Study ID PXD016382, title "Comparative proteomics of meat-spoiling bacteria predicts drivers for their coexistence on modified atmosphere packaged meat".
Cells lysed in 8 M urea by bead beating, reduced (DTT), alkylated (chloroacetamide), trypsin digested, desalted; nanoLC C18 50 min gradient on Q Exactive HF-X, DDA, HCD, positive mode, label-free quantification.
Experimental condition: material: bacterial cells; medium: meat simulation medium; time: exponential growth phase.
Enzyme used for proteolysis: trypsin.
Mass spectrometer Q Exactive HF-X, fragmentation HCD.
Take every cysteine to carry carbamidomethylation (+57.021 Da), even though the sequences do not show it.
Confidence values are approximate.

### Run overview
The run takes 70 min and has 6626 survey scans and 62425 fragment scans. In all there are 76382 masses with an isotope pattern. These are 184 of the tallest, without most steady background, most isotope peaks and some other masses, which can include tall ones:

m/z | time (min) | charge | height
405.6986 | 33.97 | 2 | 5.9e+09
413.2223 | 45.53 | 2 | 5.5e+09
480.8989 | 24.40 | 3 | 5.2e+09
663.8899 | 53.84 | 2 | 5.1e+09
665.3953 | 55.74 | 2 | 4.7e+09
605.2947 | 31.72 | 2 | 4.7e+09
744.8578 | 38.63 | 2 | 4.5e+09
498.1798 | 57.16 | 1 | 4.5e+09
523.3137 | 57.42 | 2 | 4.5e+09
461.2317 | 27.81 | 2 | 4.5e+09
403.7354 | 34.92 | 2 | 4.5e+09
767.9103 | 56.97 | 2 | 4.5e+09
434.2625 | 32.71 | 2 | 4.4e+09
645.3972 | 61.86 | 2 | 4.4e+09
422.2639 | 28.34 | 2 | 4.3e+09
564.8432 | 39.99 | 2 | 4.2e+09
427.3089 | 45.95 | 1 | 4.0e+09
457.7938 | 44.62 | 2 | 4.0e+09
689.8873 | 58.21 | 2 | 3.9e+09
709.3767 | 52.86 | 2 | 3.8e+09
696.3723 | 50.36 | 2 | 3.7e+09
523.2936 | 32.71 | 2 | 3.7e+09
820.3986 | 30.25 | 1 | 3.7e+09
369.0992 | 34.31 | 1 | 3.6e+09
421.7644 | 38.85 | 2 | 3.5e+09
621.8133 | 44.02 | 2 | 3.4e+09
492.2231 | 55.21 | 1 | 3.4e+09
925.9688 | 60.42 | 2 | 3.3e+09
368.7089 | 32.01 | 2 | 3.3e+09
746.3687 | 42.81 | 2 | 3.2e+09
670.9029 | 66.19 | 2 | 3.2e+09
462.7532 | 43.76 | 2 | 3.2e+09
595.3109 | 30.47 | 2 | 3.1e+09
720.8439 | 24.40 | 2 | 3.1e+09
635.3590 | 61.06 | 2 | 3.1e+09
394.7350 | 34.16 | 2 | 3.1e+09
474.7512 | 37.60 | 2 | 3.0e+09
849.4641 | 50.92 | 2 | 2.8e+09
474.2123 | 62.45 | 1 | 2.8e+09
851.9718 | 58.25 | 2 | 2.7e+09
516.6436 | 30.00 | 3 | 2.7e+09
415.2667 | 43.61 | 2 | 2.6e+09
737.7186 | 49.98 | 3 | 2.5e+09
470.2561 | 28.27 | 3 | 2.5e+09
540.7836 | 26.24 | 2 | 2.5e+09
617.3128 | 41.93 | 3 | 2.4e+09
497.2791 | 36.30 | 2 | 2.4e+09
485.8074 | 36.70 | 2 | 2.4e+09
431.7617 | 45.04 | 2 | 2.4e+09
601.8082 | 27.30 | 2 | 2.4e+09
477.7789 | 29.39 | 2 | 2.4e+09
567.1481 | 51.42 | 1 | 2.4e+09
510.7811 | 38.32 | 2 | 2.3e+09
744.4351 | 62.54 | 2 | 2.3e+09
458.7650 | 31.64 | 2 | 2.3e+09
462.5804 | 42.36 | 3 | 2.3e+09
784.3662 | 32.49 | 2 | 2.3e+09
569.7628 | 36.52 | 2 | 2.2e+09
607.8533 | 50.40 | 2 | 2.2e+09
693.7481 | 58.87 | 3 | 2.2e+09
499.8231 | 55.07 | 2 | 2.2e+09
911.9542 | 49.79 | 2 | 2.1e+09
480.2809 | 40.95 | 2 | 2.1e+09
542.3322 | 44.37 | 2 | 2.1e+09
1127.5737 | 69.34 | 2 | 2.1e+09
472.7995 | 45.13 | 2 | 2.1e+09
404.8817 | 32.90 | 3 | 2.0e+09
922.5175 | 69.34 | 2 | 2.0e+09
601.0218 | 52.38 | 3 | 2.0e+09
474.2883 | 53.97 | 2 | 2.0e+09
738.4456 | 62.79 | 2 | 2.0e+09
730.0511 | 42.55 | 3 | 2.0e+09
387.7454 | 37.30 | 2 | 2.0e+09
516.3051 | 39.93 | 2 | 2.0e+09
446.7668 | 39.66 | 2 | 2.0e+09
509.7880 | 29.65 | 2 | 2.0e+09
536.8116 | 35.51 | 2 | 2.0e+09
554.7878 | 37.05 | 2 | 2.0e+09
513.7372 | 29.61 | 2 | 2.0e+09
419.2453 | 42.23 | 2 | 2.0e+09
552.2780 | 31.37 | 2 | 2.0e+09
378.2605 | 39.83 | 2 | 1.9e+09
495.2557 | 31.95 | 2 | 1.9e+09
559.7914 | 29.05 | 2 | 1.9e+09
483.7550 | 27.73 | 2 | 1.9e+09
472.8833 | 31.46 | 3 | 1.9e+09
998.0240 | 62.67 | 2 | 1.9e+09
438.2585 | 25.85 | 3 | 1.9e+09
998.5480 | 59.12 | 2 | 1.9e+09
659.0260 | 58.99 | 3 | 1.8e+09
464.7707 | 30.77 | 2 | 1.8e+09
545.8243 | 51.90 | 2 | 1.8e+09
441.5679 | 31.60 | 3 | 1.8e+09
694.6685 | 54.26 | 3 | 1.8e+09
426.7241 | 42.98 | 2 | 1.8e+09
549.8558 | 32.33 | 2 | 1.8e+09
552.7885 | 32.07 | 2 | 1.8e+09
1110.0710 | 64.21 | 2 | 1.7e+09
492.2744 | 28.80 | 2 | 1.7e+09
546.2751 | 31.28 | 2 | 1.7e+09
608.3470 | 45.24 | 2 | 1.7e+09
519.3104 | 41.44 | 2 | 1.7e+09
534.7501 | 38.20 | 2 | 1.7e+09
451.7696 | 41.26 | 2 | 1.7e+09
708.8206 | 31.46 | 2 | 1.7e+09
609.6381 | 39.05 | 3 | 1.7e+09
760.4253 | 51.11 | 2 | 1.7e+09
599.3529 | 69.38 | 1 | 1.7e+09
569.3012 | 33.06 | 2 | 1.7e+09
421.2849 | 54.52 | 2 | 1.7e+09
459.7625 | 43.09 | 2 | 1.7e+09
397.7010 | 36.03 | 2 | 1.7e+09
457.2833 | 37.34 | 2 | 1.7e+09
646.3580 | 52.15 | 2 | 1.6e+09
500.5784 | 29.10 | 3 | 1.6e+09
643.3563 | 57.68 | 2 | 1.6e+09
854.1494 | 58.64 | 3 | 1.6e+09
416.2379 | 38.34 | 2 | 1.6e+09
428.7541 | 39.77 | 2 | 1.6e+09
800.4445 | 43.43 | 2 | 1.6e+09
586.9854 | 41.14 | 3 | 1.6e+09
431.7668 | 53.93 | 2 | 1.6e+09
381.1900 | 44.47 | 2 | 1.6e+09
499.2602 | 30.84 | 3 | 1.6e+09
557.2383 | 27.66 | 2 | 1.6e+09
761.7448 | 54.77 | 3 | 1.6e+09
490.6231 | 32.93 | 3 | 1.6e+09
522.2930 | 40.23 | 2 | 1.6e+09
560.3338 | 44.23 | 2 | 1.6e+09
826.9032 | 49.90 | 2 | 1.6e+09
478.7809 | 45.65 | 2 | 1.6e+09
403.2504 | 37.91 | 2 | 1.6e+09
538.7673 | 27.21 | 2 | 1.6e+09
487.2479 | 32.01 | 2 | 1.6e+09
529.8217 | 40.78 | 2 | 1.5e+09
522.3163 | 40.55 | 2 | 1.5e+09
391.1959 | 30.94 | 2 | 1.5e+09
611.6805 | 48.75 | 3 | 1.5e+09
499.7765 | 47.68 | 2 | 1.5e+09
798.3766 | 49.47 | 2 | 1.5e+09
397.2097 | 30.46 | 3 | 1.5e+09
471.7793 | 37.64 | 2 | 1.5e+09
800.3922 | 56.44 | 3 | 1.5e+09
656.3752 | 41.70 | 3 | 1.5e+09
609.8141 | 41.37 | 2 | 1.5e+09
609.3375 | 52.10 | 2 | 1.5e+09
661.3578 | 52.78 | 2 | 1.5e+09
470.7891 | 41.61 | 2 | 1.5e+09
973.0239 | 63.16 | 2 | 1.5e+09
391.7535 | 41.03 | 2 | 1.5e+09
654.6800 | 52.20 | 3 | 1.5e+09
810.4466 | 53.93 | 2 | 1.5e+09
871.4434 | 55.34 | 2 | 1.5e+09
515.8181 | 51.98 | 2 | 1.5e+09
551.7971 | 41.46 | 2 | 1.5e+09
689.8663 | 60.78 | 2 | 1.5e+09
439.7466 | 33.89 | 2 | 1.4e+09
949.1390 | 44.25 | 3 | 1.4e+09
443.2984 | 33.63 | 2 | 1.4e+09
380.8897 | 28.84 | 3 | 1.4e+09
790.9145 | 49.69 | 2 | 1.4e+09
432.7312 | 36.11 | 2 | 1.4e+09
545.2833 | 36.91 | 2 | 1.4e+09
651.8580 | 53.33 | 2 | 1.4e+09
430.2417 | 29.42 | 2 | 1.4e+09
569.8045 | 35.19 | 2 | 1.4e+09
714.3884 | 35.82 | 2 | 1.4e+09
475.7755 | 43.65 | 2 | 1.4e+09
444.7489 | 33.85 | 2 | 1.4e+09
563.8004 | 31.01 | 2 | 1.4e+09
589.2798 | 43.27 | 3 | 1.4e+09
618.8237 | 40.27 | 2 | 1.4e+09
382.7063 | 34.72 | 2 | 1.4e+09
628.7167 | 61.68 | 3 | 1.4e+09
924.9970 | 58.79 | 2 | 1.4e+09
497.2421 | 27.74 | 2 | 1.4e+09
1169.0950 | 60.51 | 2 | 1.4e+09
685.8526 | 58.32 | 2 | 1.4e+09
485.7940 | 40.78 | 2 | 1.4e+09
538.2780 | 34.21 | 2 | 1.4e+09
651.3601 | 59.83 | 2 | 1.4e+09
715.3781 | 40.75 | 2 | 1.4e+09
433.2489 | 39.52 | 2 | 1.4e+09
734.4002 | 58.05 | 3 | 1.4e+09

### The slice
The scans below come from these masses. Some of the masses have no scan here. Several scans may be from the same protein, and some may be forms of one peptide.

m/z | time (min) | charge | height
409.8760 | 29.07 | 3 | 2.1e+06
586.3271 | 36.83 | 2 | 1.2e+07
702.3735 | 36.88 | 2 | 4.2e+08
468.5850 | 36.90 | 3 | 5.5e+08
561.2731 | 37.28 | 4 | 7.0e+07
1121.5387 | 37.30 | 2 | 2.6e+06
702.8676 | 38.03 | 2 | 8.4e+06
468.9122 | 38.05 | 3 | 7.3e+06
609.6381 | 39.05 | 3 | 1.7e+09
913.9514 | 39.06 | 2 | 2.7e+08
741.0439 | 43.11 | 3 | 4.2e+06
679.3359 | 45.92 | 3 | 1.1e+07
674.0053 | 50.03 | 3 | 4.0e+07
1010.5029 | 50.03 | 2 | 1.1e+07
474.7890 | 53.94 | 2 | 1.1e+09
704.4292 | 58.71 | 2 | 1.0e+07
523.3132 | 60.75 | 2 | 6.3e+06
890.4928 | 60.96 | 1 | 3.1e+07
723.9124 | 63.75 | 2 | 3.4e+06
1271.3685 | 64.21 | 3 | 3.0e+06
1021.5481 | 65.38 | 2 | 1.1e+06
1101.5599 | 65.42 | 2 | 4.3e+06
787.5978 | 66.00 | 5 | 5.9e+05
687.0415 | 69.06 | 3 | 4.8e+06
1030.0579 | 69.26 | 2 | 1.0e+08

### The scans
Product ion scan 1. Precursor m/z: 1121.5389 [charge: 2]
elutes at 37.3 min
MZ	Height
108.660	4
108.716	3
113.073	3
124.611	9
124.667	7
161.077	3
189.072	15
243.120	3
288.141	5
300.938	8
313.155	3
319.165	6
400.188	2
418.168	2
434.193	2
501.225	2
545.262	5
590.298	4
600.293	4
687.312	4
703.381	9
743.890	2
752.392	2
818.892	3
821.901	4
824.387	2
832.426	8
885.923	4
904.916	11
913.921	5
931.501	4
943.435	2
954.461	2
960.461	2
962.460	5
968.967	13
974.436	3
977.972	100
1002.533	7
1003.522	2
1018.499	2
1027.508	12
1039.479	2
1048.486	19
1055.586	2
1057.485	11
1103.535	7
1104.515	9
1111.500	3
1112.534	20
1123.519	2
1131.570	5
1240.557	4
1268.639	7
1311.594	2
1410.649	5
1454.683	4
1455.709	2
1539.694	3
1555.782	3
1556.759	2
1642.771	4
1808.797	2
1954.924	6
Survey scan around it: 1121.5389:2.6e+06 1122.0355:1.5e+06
Interpretation: GMVPSGASTGEHEAVELRDGDK, 0.99
From: Enolase (eno, A0AAW9JYH5)
Identified fragments: 319.165 [y3]; 434.193 [y4]; 590.298 [y5]; 703.381 [y6]; 832.426 [y7]; 931.501 [y8]; 1002.533 [y9]; 1131.570 [y10]; 1268.639 [y11]; 1642.771 [y15]; 821.901 [y15^2]; 885.923 [y17^2]; 1954.924 [y19]; 977.972 [y19^2]; 1027.508 [y20^2]; 189.072 [b2]; 288.141 [b3]; 600.293 [b7]; 974.436 [b11]; 1111.500 [b12]; 1240.557 [b13]; 1311.594 [b14]; 1410.649 [b15]; 1539.694 [b16]; 962.460 [b19^2]; 1048.486 [b21^2]; 968.967 [y19-H2O^2]; 1018.499 [y20-H2O^2]; 1039.479 [b21-H2O^2]; 161.077 [a2]; 1112.534 [prec-H2O^2]; 313.155 [int. PSGA]; 400.188 [int. PSGAS]

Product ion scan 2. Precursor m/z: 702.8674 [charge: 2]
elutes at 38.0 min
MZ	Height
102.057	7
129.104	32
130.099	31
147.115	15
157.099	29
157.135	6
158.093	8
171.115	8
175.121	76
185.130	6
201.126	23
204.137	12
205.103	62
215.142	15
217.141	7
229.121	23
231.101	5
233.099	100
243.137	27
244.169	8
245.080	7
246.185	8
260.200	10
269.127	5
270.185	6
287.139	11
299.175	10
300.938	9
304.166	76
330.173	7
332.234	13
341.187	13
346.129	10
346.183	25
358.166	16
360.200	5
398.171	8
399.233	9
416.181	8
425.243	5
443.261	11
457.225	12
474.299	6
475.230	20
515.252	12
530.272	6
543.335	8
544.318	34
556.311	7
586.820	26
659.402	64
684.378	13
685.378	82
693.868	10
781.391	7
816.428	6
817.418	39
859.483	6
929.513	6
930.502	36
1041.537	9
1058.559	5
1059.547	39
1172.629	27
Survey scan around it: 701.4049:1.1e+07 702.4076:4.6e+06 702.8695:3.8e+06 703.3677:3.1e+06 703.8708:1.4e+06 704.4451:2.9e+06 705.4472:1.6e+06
Interpretation: TMIELDGTPN[Deamidated]KGK, 0.95
From: Enolase (eno, A0AAW9JYH5)
Identified fragments: 147.115 [y1]; 204.137 [y2]; 332.234 [y3]; 544.318 [y5]; 817.418 [y8]; 930.502 [y9]; 1059.547 [y10]; 530.272 [y10^2]; 1172.629 [y11]; 586.820 [y11^2]; 233.099 [b2]; 346.183 [b3]; 475.230 [b4]; 129.104 [y1-H2O]; 684.378 [y7-H2O]; 1041.537 [y10-H2O]; 205.103 [a2]; 341.187 [int. PN[Deamidated]K]; 358.166 [int. ELD]; 102.057 [E immonium]

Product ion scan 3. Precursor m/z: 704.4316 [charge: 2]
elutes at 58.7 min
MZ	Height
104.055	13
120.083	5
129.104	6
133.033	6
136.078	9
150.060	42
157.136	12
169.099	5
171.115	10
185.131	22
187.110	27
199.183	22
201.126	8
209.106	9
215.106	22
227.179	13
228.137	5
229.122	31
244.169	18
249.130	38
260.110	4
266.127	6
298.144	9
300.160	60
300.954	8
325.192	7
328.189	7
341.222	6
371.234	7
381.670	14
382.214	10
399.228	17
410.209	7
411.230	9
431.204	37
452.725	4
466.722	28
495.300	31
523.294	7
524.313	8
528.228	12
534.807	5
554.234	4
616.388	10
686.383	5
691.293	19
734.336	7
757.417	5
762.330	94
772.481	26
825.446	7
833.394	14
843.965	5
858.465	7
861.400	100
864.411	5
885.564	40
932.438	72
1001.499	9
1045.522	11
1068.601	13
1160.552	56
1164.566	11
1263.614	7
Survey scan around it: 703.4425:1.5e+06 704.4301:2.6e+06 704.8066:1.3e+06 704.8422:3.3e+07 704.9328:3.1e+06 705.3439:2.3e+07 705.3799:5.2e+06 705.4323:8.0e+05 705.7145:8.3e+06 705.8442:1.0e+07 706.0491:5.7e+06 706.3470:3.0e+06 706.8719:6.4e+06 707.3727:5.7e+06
Interpretation: LGAN[Ammonia-loss]AILGVSIAVAR, 0.35
From: Enolase (eno, A0AAW9JYH5), if the peptide is right
Identified fragments: 616.388 [y6]; 772.481 [y8]; 885.564 [y9]; 171.115 [b2]; 410.209 [b5]; 523.294 [b6]; 382.214 [a5]; 495.300 [a6]

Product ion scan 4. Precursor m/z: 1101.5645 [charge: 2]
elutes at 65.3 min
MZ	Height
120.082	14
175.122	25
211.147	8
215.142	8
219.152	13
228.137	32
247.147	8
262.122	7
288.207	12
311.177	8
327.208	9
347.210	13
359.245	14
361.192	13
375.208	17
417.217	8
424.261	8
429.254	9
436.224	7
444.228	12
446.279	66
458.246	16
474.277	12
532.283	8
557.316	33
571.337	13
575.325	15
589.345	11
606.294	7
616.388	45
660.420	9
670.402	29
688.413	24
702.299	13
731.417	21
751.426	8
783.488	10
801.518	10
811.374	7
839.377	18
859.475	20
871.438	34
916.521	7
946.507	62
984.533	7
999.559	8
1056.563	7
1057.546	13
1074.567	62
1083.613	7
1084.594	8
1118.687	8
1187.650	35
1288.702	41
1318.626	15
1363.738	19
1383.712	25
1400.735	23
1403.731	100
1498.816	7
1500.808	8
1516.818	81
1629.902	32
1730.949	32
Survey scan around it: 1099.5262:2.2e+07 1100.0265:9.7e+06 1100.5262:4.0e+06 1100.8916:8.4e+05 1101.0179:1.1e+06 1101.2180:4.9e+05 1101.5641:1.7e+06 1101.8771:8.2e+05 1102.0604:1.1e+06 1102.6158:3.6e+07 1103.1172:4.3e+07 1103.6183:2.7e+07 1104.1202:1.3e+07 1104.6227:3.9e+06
Interpretation: none found

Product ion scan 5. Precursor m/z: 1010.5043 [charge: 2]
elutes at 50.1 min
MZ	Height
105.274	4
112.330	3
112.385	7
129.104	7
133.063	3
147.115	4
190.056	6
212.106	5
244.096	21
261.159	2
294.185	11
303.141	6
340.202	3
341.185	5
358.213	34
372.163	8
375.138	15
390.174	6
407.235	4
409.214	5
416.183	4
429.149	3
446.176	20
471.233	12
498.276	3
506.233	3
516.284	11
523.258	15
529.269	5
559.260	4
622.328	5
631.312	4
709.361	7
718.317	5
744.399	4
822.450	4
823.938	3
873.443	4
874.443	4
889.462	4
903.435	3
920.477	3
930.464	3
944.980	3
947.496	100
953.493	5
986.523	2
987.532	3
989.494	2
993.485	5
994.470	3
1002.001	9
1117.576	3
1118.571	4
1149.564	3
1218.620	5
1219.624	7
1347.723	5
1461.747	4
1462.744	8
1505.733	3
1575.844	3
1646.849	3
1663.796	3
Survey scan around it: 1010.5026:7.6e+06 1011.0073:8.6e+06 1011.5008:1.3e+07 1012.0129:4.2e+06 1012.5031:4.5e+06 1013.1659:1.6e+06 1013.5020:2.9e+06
Interpretation: DQMAIDKTMIELDGTPNK, 0.99
From: Enolase (eno, A0AAW9JYH5)
Identified fragments: 147.115 [y1]; 261.159 [y2]; 358.213 [y3]; 516.284 [y5]; 631.312 [y6]; 744.399 [y7]; 873.443 [y8]; 986.523 [y9]; 1117.576 [y10]; 1218.620 [y11]; 1461.747 [y13]; 244.096 [b2]; 375.138 [b3]; 446.176 [b4]; 559.260 [b5]; 903.435 [b8]; 129.104 [y1-H2O]; 340.202 [y3-H2O]; 341.185 [y3-NH3]; 498.276 [y5-H2O]; 429.149 [b4-NH3]; 987.532 [y9 isotope]; 1118.571 [y10 isotope]

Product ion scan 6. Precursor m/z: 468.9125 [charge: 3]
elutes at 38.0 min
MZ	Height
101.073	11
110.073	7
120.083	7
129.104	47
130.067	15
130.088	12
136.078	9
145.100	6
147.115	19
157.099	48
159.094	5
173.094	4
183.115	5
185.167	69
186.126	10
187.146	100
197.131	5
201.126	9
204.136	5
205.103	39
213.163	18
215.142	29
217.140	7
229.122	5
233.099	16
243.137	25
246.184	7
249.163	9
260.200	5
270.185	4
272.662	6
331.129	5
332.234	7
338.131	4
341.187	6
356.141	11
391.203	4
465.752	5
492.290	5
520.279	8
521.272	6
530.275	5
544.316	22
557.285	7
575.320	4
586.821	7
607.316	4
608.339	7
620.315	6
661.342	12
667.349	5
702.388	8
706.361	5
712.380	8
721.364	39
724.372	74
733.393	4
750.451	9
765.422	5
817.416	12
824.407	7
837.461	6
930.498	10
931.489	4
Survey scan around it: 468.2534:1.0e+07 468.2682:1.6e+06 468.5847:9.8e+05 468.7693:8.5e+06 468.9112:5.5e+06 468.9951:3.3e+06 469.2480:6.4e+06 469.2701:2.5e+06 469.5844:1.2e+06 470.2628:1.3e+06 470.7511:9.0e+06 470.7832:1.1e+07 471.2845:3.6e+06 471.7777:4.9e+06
The same neutral mass as scan 2, at another charge and at about the same time. The peaks in common include that scan's y1, y2, y3, y5, y8, y9, y10^2 and y11^2.
Interpretation: TMIELDGTPN[Deamidated]KGK, 0.98
From: Enolase (eno, A0AAW9JYH5)
Identified fragments: 147.115 [y1]; 204.136 [y2]; 332.234 [y3]; 544.316 [y5]; 272.662 [y5^2]; 702.388 [y7]; 817.416 [y8]; 930.498 [y9]; 465.752 [y9^2]; 530.275 [y10^2]; 586.821 [y11^2]; 233.099 [b2]; 129.104 [y1-H2O]; 130.088 [y1-NH3]; 186.126 [y2-H2O]; 521.272 [y10-H2O^2]; 205.103 [a2]; 341.187 [int. PN[Deamidated]K]

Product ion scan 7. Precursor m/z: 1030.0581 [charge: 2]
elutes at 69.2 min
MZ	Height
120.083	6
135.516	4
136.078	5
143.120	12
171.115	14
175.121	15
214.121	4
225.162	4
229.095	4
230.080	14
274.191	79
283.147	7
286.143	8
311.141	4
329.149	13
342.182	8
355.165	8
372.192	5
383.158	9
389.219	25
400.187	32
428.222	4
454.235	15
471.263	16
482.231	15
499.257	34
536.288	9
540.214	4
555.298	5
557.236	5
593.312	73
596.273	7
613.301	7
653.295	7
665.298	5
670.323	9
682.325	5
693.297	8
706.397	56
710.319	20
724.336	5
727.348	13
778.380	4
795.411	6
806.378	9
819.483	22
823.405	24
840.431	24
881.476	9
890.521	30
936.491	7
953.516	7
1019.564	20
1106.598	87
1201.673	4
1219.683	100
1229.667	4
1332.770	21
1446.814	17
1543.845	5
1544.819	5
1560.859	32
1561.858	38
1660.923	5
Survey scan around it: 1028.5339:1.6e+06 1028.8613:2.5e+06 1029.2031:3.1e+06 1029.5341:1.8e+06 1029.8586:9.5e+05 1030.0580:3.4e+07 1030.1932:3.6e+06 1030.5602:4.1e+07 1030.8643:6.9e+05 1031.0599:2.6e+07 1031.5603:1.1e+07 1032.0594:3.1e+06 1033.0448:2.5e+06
Interpretation: AVDNVNNIISEAILGFDVR, 0.99
From: Enolase (eno, A0AAW9JYH5)
Identified fragments: 175.121 [y1]; 274.191 [y2]; 389.219 [y3]; 536.288 [y4]; 593.312 [y5]; 706.397 [y6]; 819.483 [y7]; 890.521 [y8]; 1019.564 [y9]; 1106.598 [y10]; 1219.683 [y11]; 1332.770 [y12]; 1446.814 [y13]; 1560.859 [y14]; 171.115 [b2]; 286.143 [b3]; 400.187 [b4]; 499.257 [b5]; 613.301 [b6]; 727.348 [b7]; 840.431 [b8]; 953.516 [b9]; 372.192 [y3-NH3]; 1201.673 [y11-H2O]; 383.158 [b4-NH3]; 482.231 [b5-NH3]; 596.273 [b6-NH3]; 710.319 [b7-NH3]; 823.405 [b8-NH3]; 936.491 [b9-NH3]; 143.120 [a2]; 471.263 [a5]; 214.121 [int. NV]; 229.095 [int. NN]; 230.080 [int. DN]; 329.149 [int. VDN]; 342.182 [int. NNI]; 428.222 [int. VDNV]; 120.083 [F immonium]; 1561.858 [y14 isotope]

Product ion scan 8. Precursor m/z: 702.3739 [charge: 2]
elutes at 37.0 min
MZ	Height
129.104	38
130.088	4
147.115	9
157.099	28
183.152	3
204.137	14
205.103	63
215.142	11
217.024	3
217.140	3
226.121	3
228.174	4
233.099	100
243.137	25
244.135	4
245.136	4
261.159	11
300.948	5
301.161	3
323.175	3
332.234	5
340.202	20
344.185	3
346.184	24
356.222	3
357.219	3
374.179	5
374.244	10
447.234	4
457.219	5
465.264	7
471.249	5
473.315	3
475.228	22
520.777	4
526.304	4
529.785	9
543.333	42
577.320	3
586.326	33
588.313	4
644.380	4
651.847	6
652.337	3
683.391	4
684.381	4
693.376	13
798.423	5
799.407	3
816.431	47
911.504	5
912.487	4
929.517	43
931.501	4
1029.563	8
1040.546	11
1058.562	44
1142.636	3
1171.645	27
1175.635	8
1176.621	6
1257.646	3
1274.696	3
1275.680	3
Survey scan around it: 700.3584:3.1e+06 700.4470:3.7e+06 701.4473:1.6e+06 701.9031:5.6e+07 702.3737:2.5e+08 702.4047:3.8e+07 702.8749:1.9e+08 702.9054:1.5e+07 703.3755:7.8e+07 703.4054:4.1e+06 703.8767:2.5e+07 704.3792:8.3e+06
Relative to scan 6, this peptide measures about 0.98 Da lighter. Shared peaks include that scan's b2, y1, y2 and y3. Shifted by that mass, divided by the ion's charge: scan 6's y5 to 543.333, y8 to 816.431, y9 to 929.517, y9^2 to 465.264, y10^2 to 529.785.
Interpretation: TMIELDGTPNKGK, 0.99
From: Enolase (eno, A0AAW9JYH5)
Identified fragments: 147.115 [y1]; 204.137 [y2]; 332.234 [y3]; 543.333 [y5]; 644.380 [y6]; 816.431 [y8]; 929.517 [y9]; 465.264 [y9^2]; 1058.562 [y10]; 529.785 [y10^2]; 1171.645 [y11]; 586.326 [y11^2]; 651.847 [y12^2]; 233.099 [b2]; 346.184 [b3]; 475.228 [b4]; 588.313 [b5]; 129.104 [y1-H2O]; 130.088 [y1-NH3]; 526.304 [y5-NH3]; 683.391 [y7-H2O]; 684.381 [y7-NH3]; 798.423 [y8-H2O]; 799.407 [y8-NH3]; 911.504 [y9-H2O]; 912.487 [y9-NH3]; 1040.546 [y10-H2O]; 520.777 [y10-H2O^2]; 577.320 [y11-H2O^2]; 457.219 [b4-H2O]; 205.103 [a2]; 447.234 [a4]; 215.142 [int. IE-CO]; 217.140 [int. MI-CO]; 243.137 [int. IE]; 245.136 [int. MI]; 340.202 [int. PNK]; 356.222 [int. IEL]; 374.179 [int. MIE]; 471.249 [int. IELD]
Looks chimeric with: KVEEETTLVLNK [z=2] - 228.174 [b2]; 261.159 [y2]; 357.219 [b3]; 374.244 [y3]; 473.315 [y4]; 1029.563 [b9]; 1175.635 [y10]; 1274.696 [y11]

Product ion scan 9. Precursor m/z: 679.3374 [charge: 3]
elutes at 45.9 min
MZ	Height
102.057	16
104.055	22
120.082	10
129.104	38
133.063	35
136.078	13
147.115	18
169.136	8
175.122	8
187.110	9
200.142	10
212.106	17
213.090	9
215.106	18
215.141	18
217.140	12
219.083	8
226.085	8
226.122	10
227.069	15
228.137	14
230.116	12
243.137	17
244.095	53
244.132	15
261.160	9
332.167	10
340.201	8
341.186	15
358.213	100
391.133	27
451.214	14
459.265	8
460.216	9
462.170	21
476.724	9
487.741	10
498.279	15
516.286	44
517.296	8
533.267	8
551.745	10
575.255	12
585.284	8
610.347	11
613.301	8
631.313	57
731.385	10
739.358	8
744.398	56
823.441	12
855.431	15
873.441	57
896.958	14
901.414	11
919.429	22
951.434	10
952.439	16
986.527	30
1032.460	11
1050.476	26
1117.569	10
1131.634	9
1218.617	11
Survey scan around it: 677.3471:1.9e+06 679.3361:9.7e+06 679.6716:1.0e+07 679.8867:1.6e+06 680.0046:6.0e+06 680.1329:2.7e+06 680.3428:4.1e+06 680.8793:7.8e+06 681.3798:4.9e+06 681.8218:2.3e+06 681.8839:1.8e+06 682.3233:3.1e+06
Relative to scan 5, the neutral mass is about 16.00 Da heavier. Recurring here: that scan's y3, y5, y6, y7, y8, y9, y10 and y11. Moved by the same mass: scan 5's b3 to 391.133, b4 to 462.170, b5 to 575.255, b8 to 919.429.
Interpretation: DQM[Oxidation]AIDKTMIELDGTPNK, 0.99
From: Enolase (eno, A0AAW9JYH5)
Identified fragments: 147.115 [y1]; 261.160 [y2]; 358.213 [y3]; 459.265 [y4]; 516.286 [y5]; 631.313 [y6]; 744.398 [y7]; 873.441 [y8]; 986.527 [y9]; 1117.569 [y10]; 1218.617 [y11]; 823.441 [y15^2]; 896.958 [y16^2]; 244.095 [b2]; 391.133 [b3]; 462.170 [b4]; 575.255 [b5]; 919.429 [b8]; 460.216 [b8^2]; 1050.476 [b9]; 129.104 [y1-H2O]; 244.132 [y2-NH3]; 340.201 [y3-H2O]; 341.186 [y3-NH3]; 498.279 [y5-H2O]; 613.301 [y6-H2O]; 855.431 [y8-H2O]; 226.085 [b2-H2O]; 227.069 [b2-NH3]; 901.414 [b8-H2O]; 451.214 [b8-H2O^2]; 1032.460 [b9-H2O]; 212.106 [int. PN]; 215.141 [int. IE-CO]; 219.083 [int. M[Oxidation]A]; 243.137 [int. IE]; 332.167 [int. M[Oxidation]AI]; 102.057 [E immonium]; 104.055 [M immonium]

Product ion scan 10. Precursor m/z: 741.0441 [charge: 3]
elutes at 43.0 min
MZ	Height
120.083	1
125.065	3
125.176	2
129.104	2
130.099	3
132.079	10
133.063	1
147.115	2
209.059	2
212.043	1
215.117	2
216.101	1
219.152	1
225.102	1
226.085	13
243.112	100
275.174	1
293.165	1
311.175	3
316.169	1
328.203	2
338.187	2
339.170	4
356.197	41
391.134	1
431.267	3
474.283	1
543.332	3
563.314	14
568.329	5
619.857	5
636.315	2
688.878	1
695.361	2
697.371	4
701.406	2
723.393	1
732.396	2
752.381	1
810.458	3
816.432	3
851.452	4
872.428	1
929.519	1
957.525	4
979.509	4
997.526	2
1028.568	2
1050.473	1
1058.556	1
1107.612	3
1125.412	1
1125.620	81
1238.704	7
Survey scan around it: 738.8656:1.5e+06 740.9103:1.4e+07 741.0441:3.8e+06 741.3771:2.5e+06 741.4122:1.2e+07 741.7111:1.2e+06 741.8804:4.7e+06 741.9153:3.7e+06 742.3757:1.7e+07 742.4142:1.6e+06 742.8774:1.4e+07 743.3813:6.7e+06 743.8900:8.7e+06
Compared with scan 9, the neutral mass is about 185.12 Da heavier. Shared peaks include scan 9's b3, b9 and y1. Shifted by that mass: that scan's y3 to 543.332 (y5 here), y5 to 701.406 (y7 here), y6 to 816.432 (y8 here), y7 to 929.519 (y9 here), y8 to 1058.556 (y10 here).
Interpretation: DQM[Oxidation]AIDKTMIELDGTPNKGK, 0.85
From: Enolase (eno, A0AAW9JYH5)
Identified fragments: 147.115 [y1]; 543.332 [y5]; 701.406 [y7]; 816.432 [y8]; 929.519 [y9]; 1058.556 [y10]; 391.134 [b3]; 1050.473 [b9]; 129.104 [y1-H2O]; 226.085 [b2-H2O]; 216.101 [a2]
Looks chimeric with: NQIPAFIEHGVQK [z=2] - 243.112 [b2]; 275.174 [y2]; 356.197 [b3]; 431.267 [y4]; 568.329 [y5]; 697.371 [y6]; 810.458 [y7]; 957.525 [y8]; 1028.568 [y9]; 1125.620 [y10]; 1238.704 [y11]

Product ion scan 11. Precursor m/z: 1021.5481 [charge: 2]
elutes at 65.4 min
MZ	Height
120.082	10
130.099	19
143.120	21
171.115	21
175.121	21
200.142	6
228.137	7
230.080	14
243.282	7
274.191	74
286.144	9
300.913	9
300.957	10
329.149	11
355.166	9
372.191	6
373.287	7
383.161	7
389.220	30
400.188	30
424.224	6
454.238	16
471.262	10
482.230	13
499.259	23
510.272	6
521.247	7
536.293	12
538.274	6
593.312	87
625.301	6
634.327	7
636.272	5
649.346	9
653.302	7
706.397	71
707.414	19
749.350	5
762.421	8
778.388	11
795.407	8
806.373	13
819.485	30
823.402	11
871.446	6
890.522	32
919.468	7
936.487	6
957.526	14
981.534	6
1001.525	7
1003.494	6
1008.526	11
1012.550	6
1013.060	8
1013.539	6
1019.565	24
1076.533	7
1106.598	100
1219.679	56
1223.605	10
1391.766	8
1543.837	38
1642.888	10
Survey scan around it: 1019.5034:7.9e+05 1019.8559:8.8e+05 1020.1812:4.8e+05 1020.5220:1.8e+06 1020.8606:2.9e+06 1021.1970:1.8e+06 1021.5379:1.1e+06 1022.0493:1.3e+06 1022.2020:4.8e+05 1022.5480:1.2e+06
Interpretation: AVDNVN[Ammonia-loss]NIISEAILGFDVR, 0.35; alternatively AVDNVNN[Ammonia-loss]IISEAILGFDVR, 0.35
Too few site-determining ions to place the modification firmly.
From: Enolase (eno, A0AAW9JYH5), if the peptide is right
Identified fragments for the leading candidate: 175.121 [y1]; 274.191 [y2]; 389.220 [y3]; 536.293 [y4]; 593.312 [y5]; 706.397 [y6]; 819.485 [y7]; 890.522 [y8]; 1019.565 [y9]; 1106.598 [y10]; 1219.679 [y11]; 1543.837 [y14]; 1642.888 [y15]; 171.115 [b2]; 286.144 [b3]; 400.188 [b4]; 499.259 [b5]; 823.402 [b8]; 936.487 [b9]; 1223.605 [b12]; 372.191 [y3-NH3]; 383.161 [b4-NH3]; 482.230 [b5-NH3]; 806.373 [b8-NH3]; 919.468 [b9-NH3]; 143.120 [a2]; 471.262 [a5]; 795.407 [a8]; 200.142 [int. NI-CO]; 228.137 [int. NI]; 230.080 [int. DN]; 329.149 [int. VDN]; 424.224 [int. VN[Ammonia-loss]NI]; 120.082 [F immonium]

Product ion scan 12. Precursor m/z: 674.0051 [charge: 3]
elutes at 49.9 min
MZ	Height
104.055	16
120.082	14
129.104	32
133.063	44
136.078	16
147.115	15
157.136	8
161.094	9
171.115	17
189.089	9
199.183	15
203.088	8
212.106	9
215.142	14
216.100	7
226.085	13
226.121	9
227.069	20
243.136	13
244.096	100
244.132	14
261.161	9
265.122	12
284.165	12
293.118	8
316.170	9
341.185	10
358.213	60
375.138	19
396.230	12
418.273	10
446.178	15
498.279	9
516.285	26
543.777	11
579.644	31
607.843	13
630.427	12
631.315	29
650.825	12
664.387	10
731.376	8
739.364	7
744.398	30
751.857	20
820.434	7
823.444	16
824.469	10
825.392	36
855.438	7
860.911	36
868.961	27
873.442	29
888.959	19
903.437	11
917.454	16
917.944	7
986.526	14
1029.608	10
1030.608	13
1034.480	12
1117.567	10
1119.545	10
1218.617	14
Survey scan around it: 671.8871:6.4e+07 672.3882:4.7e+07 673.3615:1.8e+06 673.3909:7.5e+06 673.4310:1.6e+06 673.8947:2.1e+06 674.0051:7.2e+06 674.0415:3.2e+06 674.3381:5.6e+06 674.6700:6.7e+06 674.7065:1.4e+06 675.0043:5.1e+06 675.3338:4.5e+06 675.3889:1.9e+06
Same neutral mass as scan 5, at another charge and at about the same time. The peaks in common include that scan's y3, y5, y6, y7, y8, y9, y10 and y11.
Interpretation: DQMAIDKTMIELDGTPNK, 0.99
From: Enolase (eno, A0AAW9JYH5)
Identified fragments: 147.115 [y1]; 261.161 [y2]; 358.213 [y3]; 516.285 [y5]; 631.315 [y6]; 744.398 [y7]; 873.442 [y8]; 986.526 [y9]; 1117.567 [y10]; 1218.617 [y11]; 731.376 [y13^2]; 823.444 [y15^2]; 888.959 [y16^2]; 244.096 [b2]; 375.138 [b3]; 446.178 [b4]; 903.437 [b8]; 1034.480 [b9]; 129.104 [y1-H2O]; 244.132 [y2-NH3]; 341.185 [y3-NH3]; 498.279 [y5-H2O]; 855.438 [y8-H2O]; 226.085 [b2-H2O]; 227.069 [b2-NH3]; 216.100 [a2]; 203.088 [int. MA]; 212.106 [int. PN]; 215.142 [int. IE-CO]; 243.136 [int. IE]; 316.170 [int. MAI]; 104.055 [M immonium]

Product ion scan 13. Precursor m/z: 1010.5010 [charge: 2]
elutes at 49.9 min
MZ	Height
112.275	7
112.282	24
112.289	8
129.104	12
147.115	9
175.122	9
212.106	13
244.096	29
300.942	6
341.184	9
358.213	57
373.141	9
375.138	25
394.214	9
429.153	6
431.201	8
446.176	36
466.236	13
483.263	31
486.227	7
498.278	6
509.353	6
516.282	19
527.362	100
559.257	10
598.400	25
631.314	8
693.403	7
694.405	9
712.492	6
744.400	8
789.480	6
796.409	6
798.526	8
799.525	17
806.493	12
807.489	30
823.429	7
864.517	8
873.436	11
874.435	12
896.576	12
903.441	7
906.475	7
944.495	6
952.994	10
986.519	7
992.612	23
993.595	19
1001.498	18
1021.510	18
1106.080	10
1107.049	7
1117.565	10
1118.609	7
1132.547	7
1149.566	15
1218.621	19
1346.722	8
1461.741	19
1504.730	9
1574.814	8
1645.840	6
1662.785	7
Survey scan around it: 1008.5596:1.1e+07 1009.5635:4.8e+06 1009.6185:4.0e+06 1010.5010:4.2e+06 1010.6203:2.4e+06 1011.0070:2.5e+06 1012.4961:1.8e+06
Same neutral mass as scan 12, in a different charge state and at about the same time. Shared peaks include that scan's y5, y6, y7, y8, y9, y10, y11 and y15^2.
Interpretation: DQMAIDKTMIELDGTPNK, 0.99
From: Enolase (eno, A0AAW9JYH5)
Identified fragments: 147.115 [y1]; 358.213 [y3]; 516.282 [y5]; 631.314 [y6]; 744.400 [y7]; 873.436 [y8]; 986.519 [y9]; 1117.565 [y10]; 1218.621 [y11]; 1346.722 [y12]; 1461.741 [y13]; 1574.814 [y14]; 1645.840 [y15]; 823.429 [y15^2]; 952.994 [y17^2]; 244.096 [b2]; 375.138 [b3]; 446.176 [b4]; 559.257 [b5]; 903.441 [b8]; 1504.730 [b13]; 1662.785 [b15]; 129.104 [y1-H2O]; 341.184 [y3-NH3]; 498.278 [y5-H2O]; 429.153 [b4-NH3]; 1001.498 [prec-H2O^2]; 431.201 [int. MAID]

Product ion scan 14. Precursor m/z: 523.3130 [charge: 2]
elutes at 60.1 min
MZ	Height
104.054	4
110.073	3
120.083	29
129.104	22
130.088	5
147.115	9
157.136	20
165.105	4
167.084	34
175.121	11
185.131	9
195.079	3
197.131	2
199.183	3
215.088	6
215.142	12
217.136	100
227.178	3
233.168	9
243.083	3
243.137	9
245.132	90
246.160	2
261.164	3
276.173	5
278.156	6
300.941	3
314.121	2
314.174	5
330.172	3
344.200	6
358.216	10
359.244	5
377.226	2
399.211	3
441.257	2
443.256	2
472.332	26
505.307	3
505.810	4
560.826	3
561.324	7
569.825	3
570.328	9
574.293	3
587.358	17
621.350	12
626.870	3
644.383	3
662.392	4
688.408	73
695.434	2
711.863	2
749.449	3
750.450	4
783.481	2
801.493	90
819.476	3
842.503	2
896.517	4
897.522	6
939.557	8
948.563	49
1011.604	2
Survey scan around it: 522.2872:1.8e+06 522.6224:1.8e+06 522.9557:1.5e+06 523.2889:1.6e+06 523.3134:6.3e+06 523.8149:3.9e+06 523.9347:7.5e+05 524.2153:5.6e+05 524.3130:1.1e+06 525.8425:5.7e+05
Interpretation: PFITDILAR, 0.99
From: Enolase (eno, A0AAW9JYH5)
Identified fragments: 175.121 [y1]; 246.160 [y2]; 359.244 [y3]; 472.332 [y4]; 587.358 [y5]; 688.408 [y6]; 801.493 [y7]; 948.563 [y8]; 245.132 [b2]; 358.216 [b3]; 574.293 [b5]; 570.328 [y5-NH3]; 783.481 [y7-H2O]; 441.257 [b4-H2O]; 217.136 [a2]; 157.136 [int. LA-CO]; 185.131 [int. LA]; 197.131 [int. IT-H2O]; 199.183 [int. IL-CO]; 215.142 [int. IT]; 227.178 [int. IL]; 233.168 [int. FI-CO]; 261.164 [int. FI]; 330.172 [int. ITD]; 443.256 [int. ITDI]; 120.083 [F immonium]

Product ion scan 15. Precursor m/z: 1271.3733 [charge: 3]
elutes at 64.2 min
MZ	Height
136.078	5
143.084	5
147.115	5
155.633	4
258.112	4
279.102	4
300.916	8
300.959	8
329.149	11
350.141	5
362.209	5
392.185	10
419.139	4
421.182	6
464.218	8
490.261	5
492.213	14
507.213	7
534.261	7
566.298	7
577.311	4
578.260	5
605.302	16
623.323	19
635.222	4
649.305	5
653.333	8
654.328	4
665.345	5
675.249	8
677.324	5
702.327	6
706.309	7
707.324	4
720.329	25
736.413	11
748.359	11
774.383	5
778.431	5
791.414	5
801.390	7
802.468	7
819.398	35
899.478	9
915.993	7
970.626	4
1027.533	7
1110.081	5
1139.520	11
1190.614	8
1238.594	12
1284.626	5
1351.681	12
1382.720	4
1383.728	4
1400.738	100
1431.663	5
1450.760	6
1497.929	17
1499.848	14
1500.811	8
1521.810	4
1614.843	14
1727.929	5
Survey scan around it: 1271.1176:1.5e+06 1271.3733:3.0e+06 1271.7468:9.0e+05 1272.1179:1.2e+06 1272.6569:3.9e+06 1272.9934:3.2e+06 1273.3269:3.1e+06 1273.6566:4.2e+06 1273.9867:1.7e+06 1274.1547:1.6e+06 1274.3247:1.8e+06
Interpretation: GKLGANAILGVSIAVARAAADYLDVPLYQYLGGFNTK as its M+2 isotope, 0.45; alternatively GKLGAN[Deamidated]AILGVSIAVARAAADYLDVPLYQYLGGFNTK as its M+1 isotope, 0.45
The 1 Da shift has two readings: isotope or deamidation.
From: Enolase (eno, A0AAW9JYH5)
Identified fragments for the leading candidate: 147.115 [y1]; 362.209 [y3]; 566.298 [y5]; 623.323 [y6]; 736.413 [y7]; 899.478 [y8]; 1027.533 [y9]; 1190.614 [y10]; 1400.738 [y12]; 1614.843 [y14]; 1727.929 [y15]; 1110.081 [y20^2]; 1382.720 [y12-H2O]; 1383.728 [y12-NH3]; 258.112 [int. AAD]; 329.149 [int. AAAD]; 350.141 [int. ADY]; 392.185 [int. DYL]; 507.213 [int. DYLD]; 136.078 [Y immonium]

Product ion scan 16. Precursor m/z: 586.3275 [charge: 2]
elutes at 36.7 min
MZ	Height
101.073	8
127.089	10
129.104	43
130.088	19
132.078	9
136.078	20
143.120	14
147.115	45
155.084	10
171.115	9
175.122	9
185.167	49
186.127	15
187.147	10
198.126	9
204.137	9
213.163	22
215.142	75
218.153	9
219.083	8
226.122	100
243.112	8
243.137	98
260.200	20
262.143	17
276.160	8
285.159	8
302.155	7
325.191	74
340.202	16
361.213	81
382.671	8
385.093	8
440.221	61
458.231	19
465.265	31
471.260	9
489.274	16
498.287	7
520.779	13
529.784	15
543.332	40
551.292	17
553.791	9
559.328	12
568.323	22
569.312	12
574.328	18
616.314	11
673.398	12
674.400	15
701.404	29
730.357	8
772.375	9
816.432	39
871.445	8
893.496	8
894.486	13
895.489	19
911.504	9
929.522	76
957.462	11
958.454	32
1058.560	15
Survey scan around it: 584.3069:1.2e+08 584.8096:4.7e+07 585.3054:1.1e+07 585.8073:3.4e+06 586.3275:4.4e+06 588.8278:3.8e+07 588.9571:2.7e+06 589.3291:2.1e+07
Compared with scan 8, the neutral mass is about 232.09 Da lighter. The peaks in common include scan 8's y1, y2, y5, y8, y9, y9^2, y10 and y10^2. Moved by the same mass: scan 8's b4 to 243.137 (b2 here).
Interpretation: IELDGTPNKGK, 0.99
From: Enolase (eno, A0AAW9JYH5)
Identified fragments: 147.115 [y1]; 204.137 [y2]; 543.332 [y5]; 701.404 [y7]; 816.432 [y8]; 929.522 [y9]; 465.265 [y9^2]; 1058.560 [y10]; 529.784 [y10^2]; 243.137 [b2]; 129.104 [y1-H2O]; 130.088 [y1-NH3]; 186.127 [y2-H2O]; 911.504 [y9-H2O]; 520.779 [y10-H2O^2]; 215.142 [a2]; 340.202 [int. PNK]

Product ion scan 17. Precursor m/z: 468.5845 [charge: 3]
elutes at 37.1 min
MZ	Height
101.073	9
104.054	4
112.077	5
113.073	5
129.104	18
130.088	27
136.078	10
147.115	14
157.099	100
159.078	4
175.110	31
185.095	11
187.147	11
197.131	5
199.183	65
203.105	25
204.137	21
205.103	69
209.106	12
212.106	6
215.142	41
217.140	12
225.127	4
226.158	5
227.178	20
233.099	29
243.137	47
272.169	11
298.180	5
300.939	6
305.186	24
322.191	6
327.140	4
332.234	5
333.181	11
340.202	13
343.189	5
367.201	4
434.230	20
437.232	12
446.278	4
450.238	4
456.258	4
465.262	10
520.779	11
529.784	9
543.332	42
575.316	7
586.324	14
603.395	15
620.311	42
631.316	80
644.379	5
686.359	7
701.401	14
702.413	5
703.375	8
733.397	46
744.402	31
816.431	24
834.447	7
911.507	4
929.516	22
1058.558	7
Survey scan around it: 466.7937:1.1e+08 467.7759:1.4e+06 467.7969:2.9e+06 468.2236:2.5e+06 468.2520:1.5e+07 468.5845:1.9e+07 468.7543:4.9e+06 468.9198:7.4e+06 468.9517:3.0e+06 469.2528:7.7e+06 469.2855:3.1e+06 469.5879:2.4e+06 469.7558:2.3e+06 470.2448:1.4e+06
The same neutral mass as scan 8, at another charge and at about the same time. Recurring here: that scan's y5, y6, y8, y9, y9^2, y10, y10^2 and y11^2.
Interpretation: TMIELDGTPNKGK, 0.99
From: Enolase (eno, A0AAW9JYH5)
Identified fragments: 147.115 [y1]; 204.137 [y2]; 332.234 [y3]; 446.278 [y4]; 543.332 [y5]; 272.169 [y5^2]; 644.379 [y6]; 701.401 [y7]; 816.431 [y8]; 929.516 [y9]; 465.262 [y9^2]; 1058.558 [y10]; 529.784 [y10^2]; 586.324 [y11^2]; 233.099 [b2]; 129.104 [y1-H2O]; 130.088 [y1-NH3]; 911.507 [y9-H2O]; 456.258 [y9-H2O^2]; 520.779 [y10-H2O^2]; 620.311 [b12-H2O^2]; 205.103 [a2]; 340.202 [int. PNK]; 104.054 [M immonium]
Looks chimeric with: TTIWTGEK [z=2] - 203.105 [b2]; 333.181 [y3]; 434.230 [y4]; 733.397 [y6]; 834.447 [y7]

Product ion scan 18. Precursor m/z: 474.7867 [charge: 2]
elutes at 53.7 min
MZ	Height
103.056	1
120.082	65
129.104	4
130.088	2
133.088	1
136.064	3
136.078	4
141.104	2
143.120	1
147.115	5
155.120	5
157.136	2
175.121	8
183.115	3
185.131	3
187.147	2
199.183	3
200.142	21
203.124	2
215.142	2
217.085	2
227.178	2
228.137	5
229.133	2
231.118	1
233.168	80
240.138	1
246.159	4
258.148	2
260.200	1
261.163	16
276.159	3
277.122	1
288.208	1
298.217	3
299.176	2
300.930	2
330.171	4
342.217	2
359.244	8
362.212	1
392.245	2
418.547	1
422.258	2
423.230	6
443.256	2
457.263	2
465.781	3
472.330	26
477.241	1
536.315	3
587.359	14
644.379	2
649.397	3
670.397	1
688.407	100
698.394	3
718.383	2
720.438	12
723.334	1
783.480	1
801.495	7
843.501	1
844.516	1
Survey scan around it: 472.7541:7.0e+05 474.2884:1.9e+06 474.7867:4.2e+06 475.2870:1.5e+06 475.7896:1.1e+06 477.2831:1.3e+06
Relative to scan 14, the neutral mass is about 97.05 Da lighter. Recurring here: that scan's y1, y2, y3, y4, y5, y6 and y7. Shifted by that mass: that scan's b3 to 261.163 (b2 here), b5 to 477.241 (b4 here).
Interpretation: FITDILAR, 0.99
From: Enolase (eno, A0AAW9JYH5)
Identified fragments: 175.121 [y1]; 246.159 [y2]; 359.244 [y3]; 472.330 [y4]; 587.359 [y5]; 688.407 [y6]; 801.495 [y7]; 261.163 [b2]; 362.212 [b3]; 477.241 [b4]; 229.133 [y2-NH3]; 342.217 [y3-NH3]; 670.397 [y6-H2O]; 783.480 [y7-H2O]; 392.245 [y7-H2O^2]; 233.168 [a2]; 465.781 [prec-H2O^2]; 157.136 [int. LA-CO]; 185.131 [int. LA]; 187.147 [int. IT-CO]; 199.183 [int. IL-CO]; 215.142 [int. IT]; 217.085 [int. TD]; 227.178 [int. IL]; 298.217 [int. ILA]; 330.171 [int. ITD]; 443.256 [int. ITDI]; 120.082 [F immonium]

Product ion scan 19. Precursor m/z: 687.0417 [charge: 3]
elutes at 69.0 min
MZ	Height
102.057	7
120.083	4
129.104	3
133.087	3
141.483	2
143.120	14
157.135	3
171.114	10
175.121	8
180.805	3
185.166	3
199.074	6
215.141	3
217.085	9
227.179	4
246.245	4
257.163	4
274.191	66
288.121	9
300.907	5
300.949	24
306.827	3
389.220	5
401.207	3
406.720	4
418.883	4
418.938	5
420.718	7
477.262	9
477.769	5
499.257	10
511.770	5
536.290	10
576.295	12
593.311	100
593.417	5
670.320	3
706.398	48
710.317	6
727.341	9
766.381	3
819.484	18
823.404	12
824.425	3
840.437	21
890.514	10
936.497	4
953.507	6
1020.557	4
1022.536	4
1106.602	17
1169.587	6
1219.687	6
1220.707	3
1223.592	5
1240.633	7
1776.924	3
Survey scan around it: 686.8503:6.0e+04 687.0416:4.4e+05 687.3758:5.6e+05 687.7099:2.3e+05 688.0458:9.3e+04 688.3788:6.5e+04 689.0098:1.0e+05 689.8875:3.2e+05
The same neutral mass as scan 7, at another charge and at about the same time. The peaks in common include scan 7's y3, y4, y5, y6, y7, y8, y10 and y11.
Interpretation: AVDNVNNIISEAILGFDVR, 0.99
From: Enolase (eno, A0AAW9JYH5)
Identified fragments: 175.121 [y1]; 274.191 [y2]; 389.220 [y3]; 536.290 [y4]; 593.311 [y5]; 706.398 [y6]; 819.484 [y7]; 890.514 [y8]; 1106.602 [y10]; 1219.687 [y11]; 171.114 [b2]; 499.257 [b5]; 727.341 [b7]; 840.437 [b8]; 953.507 [b9]; 1169.587 [b11]; 1240.633 [b12]; 257.163 [y2-NH3]; 576.295 [y5-NH3]; 710.317 [b7-NH3]; 823.404 [b8-NH3]; 936.497 [b9-NH3]; 1022.536 [b10-H2O]; 1223.592 [b12-NH3]; 143.120 [a2]; 199.074 [int. SE-H2O]; 217.085 [int. SE]; 227.179 [int. II]; 288.121 [int. SEA]; 401.207 [int. ISEA]; 102.057 [E immonium]; 120.083 [F immonium]

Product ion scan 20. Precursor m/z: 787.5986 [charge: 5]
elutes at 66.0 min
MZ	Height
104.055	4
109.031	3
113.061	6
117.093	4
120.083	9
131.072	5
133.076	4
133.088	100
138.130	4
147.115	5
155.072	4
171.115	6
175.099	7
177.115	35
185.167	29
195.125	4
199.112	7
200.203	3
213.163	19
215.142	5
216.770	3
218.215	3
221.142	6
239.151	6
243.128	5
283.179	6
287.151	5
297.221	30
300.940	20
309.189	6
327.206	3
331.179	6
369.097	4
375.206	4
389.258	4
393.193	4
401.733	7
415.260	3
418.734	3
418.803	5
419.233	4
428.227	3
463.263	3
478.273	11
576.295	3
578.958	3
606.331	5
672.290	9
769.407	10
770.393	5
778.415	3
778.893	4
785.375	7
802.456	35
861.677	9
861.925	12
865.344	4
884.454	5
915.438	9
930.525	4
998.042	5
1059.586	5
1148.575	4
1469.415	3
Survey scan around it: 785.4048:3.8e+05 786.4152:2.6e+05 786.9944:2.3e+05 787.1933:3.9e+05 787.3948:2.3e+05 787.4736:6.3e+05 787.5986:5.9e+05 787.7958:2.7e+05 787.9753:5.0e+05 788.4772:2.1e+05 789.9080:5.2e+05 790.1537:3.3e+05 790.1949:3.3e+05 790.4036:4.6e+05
Interpretation: VLPTPMMNIIN[Deamidated]GGSHADNKVDFQEFMIMPVGAPSFK, 0.40; alternatively VLPTPMMNIINGGSHADN[Deamidated]KVDFQEFMIMPVGAPSFK, 0.05; alternatively VLPTPMMNIINGGSHADNKVDFQEFMIMPVGAPSFK as its M+1 isotope, 0.05
The 1 Da shift has two readings: isotope or deamidation.
From: a variant or close relative of Enolase (eno, A0AAW9JYH5), if the peptide is right
Identified fragments for the leading candidate: 147.115 [y1]; 478.273 [y4]; 606.331 [y6]; 802.456 [y8]; 401.733 [y8^2]; 213.163 [b2]; 884.454 [b8]; 185.167 [a2]; 672.290 [int. PTPMMN]; 104.055 [M immonium]; 120.083 [F immonium]

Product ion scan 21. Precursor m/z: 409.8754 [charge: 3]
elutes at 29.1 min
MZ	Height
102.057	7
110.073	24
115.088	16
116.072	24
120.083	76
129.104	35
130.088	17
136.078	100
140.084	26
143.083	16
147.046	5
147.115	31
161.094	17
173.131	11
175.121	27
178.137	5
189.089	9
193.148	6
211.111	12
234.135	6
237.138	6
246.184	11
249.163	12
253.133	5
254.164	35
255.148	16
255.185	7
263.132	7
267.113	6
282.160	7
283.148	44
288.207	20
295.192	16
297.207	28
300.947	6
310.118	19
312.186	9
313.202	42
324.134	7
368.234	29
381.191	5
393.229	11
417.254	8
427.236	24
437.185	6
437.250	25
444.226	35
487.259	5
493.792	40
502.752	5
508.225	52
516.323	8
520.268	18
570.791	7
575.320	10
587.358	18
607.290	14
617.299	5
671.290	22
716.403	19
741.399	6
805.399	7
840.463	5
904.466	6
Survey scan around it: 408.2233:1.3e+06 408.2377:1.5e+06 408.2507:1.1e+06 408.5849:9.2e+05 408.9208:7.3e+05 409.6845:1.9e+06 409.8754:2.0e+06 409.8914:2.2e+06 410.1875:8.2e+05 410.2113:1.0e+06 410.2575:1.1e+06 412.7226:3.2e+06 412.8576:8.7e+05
Interpretation: STGEHEAVELR, 0.99
From: Enolase (eno, A0AAW9JYH5)
Identified fragments: 175.121 [y1]; 288.207 [y2]; 417.254 [y3]; 516.323 [y4]; 587.358 [y5]; 716.403 [y6]; 427.236 [y7^2]; 520.268 [y9^2]; 570.791 [y10^2]; 189.089 [b2]; 161.094 [a2]; 102.057 [E immonium]; 110.073 [H immonium]

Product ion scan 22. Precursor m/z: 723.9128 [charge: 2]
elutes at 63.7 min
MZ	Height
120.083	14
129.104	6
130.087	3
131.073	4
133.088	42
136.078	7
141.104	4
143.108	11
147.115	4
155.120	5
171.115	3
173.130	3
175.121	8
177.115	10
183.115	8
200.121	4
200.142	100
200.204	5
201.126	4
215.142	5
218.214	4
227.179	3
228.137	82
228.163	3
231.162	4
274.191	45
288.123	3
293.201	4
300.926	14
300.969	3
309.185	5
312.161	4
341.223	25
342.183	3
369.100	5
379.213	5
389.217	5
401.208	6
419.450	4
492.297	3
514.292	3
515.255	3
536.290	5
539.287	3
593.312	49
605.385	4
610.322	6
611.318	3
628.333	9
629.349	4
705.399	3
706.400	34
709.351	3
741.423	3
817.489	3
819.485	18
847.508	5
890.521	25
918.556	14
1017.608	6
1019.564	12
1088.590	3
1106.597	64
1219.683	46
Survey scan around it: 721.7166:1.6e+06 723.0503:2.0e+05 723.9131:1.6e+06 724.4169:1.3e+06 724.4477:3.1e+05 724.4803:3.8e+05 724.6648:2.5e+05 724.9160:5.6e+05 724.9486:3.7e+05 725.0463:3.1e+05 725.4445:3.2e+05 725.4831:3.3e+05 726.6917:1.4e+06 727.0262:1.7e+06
Against scan 7, the neutral mass is about 612.29 Da lighter. Shared peaks include that scan's y4, y5, y6, y7, y8, y9, y10 and y11. Moved by the same mass: scan 7's b8 to 228.137 (b2 here), b9 to 341.223 (b3 here).
Interpretation: NIISEAILGFDVR, 0.99
From: Enolase (eno, A0AAW9JYH5)
Identified fragments: 175.121 [y1]; 274.191 [y2]; 389.217 [y3]; 536.290 [y4]; 593.312 [y5]; 706.400 [y6]; 819.485 [y7]; 890.521 [y8]; 1019.564 [y9]; 1106.597 [y10]; 1219.683 [y11]; 228.137 [b2]; 341.223 [b3]; 628.333 [b6]; 741.423 [b7]; 1088.590 [y10-H2O]; 539.287 [b5-H2O]; 610.322 [b6-H2O]; 611.318 [b6-NH3]; 200.142 [a2]; 171.115 [int. LG]; 173.130 [int. IS-CO]; 183.115 [int. IS-H2O]; 201.126 [int. IS]; 227.179 [int. II]; 288.123 [int. SEA]; 401.208 [int. ISEA]; 120.083 [F immonium]

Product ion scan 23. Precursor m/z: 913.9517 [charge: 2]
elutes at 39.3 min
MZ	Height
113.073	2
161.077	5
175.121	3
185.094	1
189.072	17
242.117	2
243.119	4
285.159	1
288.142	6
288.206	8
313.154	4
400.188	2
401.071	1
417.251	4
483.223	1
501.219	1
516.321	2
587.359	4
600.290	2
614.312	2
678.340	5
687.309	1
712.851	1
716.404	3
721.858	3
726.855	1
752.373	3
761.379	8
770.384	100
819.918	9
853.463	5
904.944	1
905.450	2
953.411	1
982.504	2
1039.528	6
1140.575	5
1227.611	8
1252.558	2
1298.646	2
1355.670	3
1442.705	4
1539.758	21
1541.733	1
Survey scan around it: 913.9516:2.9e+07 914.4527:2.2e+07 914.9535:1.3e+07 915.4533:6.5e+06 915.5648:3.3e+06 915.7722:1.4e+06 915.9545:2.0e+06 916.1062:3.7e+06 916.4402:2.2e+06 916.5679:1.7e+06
Relative to scan 1, the neutral mass is about 415.17 Da lighter. The peaks in common include that scan's b2, b3 and b7. Moved by the same mass: scan 1's y5 to 175.121 (y1 here), y6 to 288.206 (y2 here), y7 to 417.251 (y3 here), y8 to 516.321 (y4 here), y9 to 587.359 (y5 here).
Interpretation: GMVPSGASTGEHEAVELR, 0.99
From: Enolase (eno, A0AAW9JYH5)
Identified fragments: 175.121 [y1]; 288.206 [y2]; 417.251 [y3]; 516.321 [y4]; 587.359 [y5]; 716.404 [y6]; 853.463 [y7]; 982.504 [y8]; 1039.528 [y9]; 1140.575 [y10]; 1227.611 [y11]; 614.312 [y11^2]; 1298.646 [y12]; 1355.670 [y13]; 678.340 [y13^2]; 1442.705 [y14]; 721.858 [y14^2]; 1539.758 [y15]; 770.384 [y15^2]; 819.918 [y16^2]; 189.072 [b2]; 288.142 [b3]; 600.290 [b7]; 712.851 [y14-H2O^2]; 761.379 [y15-H2O^2]; 161.077 [a2]; 904.944 [prec-H2O^2]; 185.094 [int. PS]; 242.117 [int. PSG]; 313.154 [int. PSGA]; 400.188 [int. PSGAS]; 905.450 [prec-H2O^2 isotope]

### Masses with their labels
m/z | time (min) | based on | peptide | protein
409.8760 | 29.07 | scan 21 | STGEHEAVELR | eno
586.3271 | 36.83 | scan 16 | IELDGTPNKGK | eno
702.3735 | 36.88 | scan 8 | TMIELDGTPNKGK | eno
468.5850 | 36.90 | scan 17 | TMIELDGTPNKGK | eno
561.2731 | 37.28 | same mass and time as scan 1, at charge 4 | GMVPSGASTGEHEAVELRDGDK | eno
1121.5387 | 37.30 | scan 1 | GMVPSGASTGEHEAVELRDGDK | eno
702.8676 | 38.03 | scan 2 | TMIELDGTPN[Deamidated]KGK | eno
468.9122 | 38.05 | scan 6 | TMIELDGTPN[Deamidated]KGK | eno
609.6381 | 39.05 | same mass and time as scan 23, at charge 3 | GMVPSGASTGEHEAVELR | eno
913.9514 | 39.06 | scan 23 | GMVPSGASTGEHEAVELR | eno
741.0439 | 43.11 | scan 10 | DQM[Oxidation]AIDKTMIELDGTPNKGK | eno
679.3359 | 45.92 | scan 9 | DQM[Oxidation]AIDKTMIELDGTPNK | eno
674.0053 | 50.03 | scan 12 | DQMAIDKTMIELDGTPNK | eno
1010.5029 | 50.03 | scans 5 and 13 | DQMAIDKTMIELDGTPNK | eno
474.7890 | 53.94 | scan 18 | FITDILAR | eno
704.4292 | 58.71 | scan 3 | LGAN[Ammonia-loss]AILGVSIAVAR (only a guess) | eno, if the peptide is right
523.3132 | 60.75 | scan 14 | PFITDILAR | eno
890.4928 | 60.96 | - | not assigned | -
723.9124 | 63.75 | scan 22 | NIISEAILGFDVR | eno
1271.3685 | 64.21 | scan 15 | GKLGANAILGVSIAVARAAADYLDVPLYQYLGGFNTK as its M+2 isotope (uncertain) | eno
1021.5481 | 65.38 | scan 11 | AVDNVN[Ammonia-loss]NIISEAILGFDVR (only a guess) | eno, if the peptide is right
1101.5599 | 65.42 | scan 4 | not assigned | -
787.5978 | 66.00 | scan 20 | VLPTPMMNIIN[Deamidated]GGSHADNKVDFQEFMIMPVGAPSFK (only a guess) | a variant or close relative of eno, if the peptide is right
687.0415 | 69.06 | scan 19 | AVDNVNNIISEAILGFDVR | eno
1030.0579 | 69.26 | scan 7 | AVDNVNNIISEAILGFDVR | eno

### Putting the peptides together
- Scans 1, 2, 5, 6, 7, 8, 9, 10, 12, 13, 14, 15, 16, 17, 18, 19, 21, 22 and 23: 12 peptides of Enolase (eno, A0AAW9JYH5). These scans cover residues 2-10, 35-56 and 67-140 of its 434 residues. Scans 3, 11 and 20 may belong here too.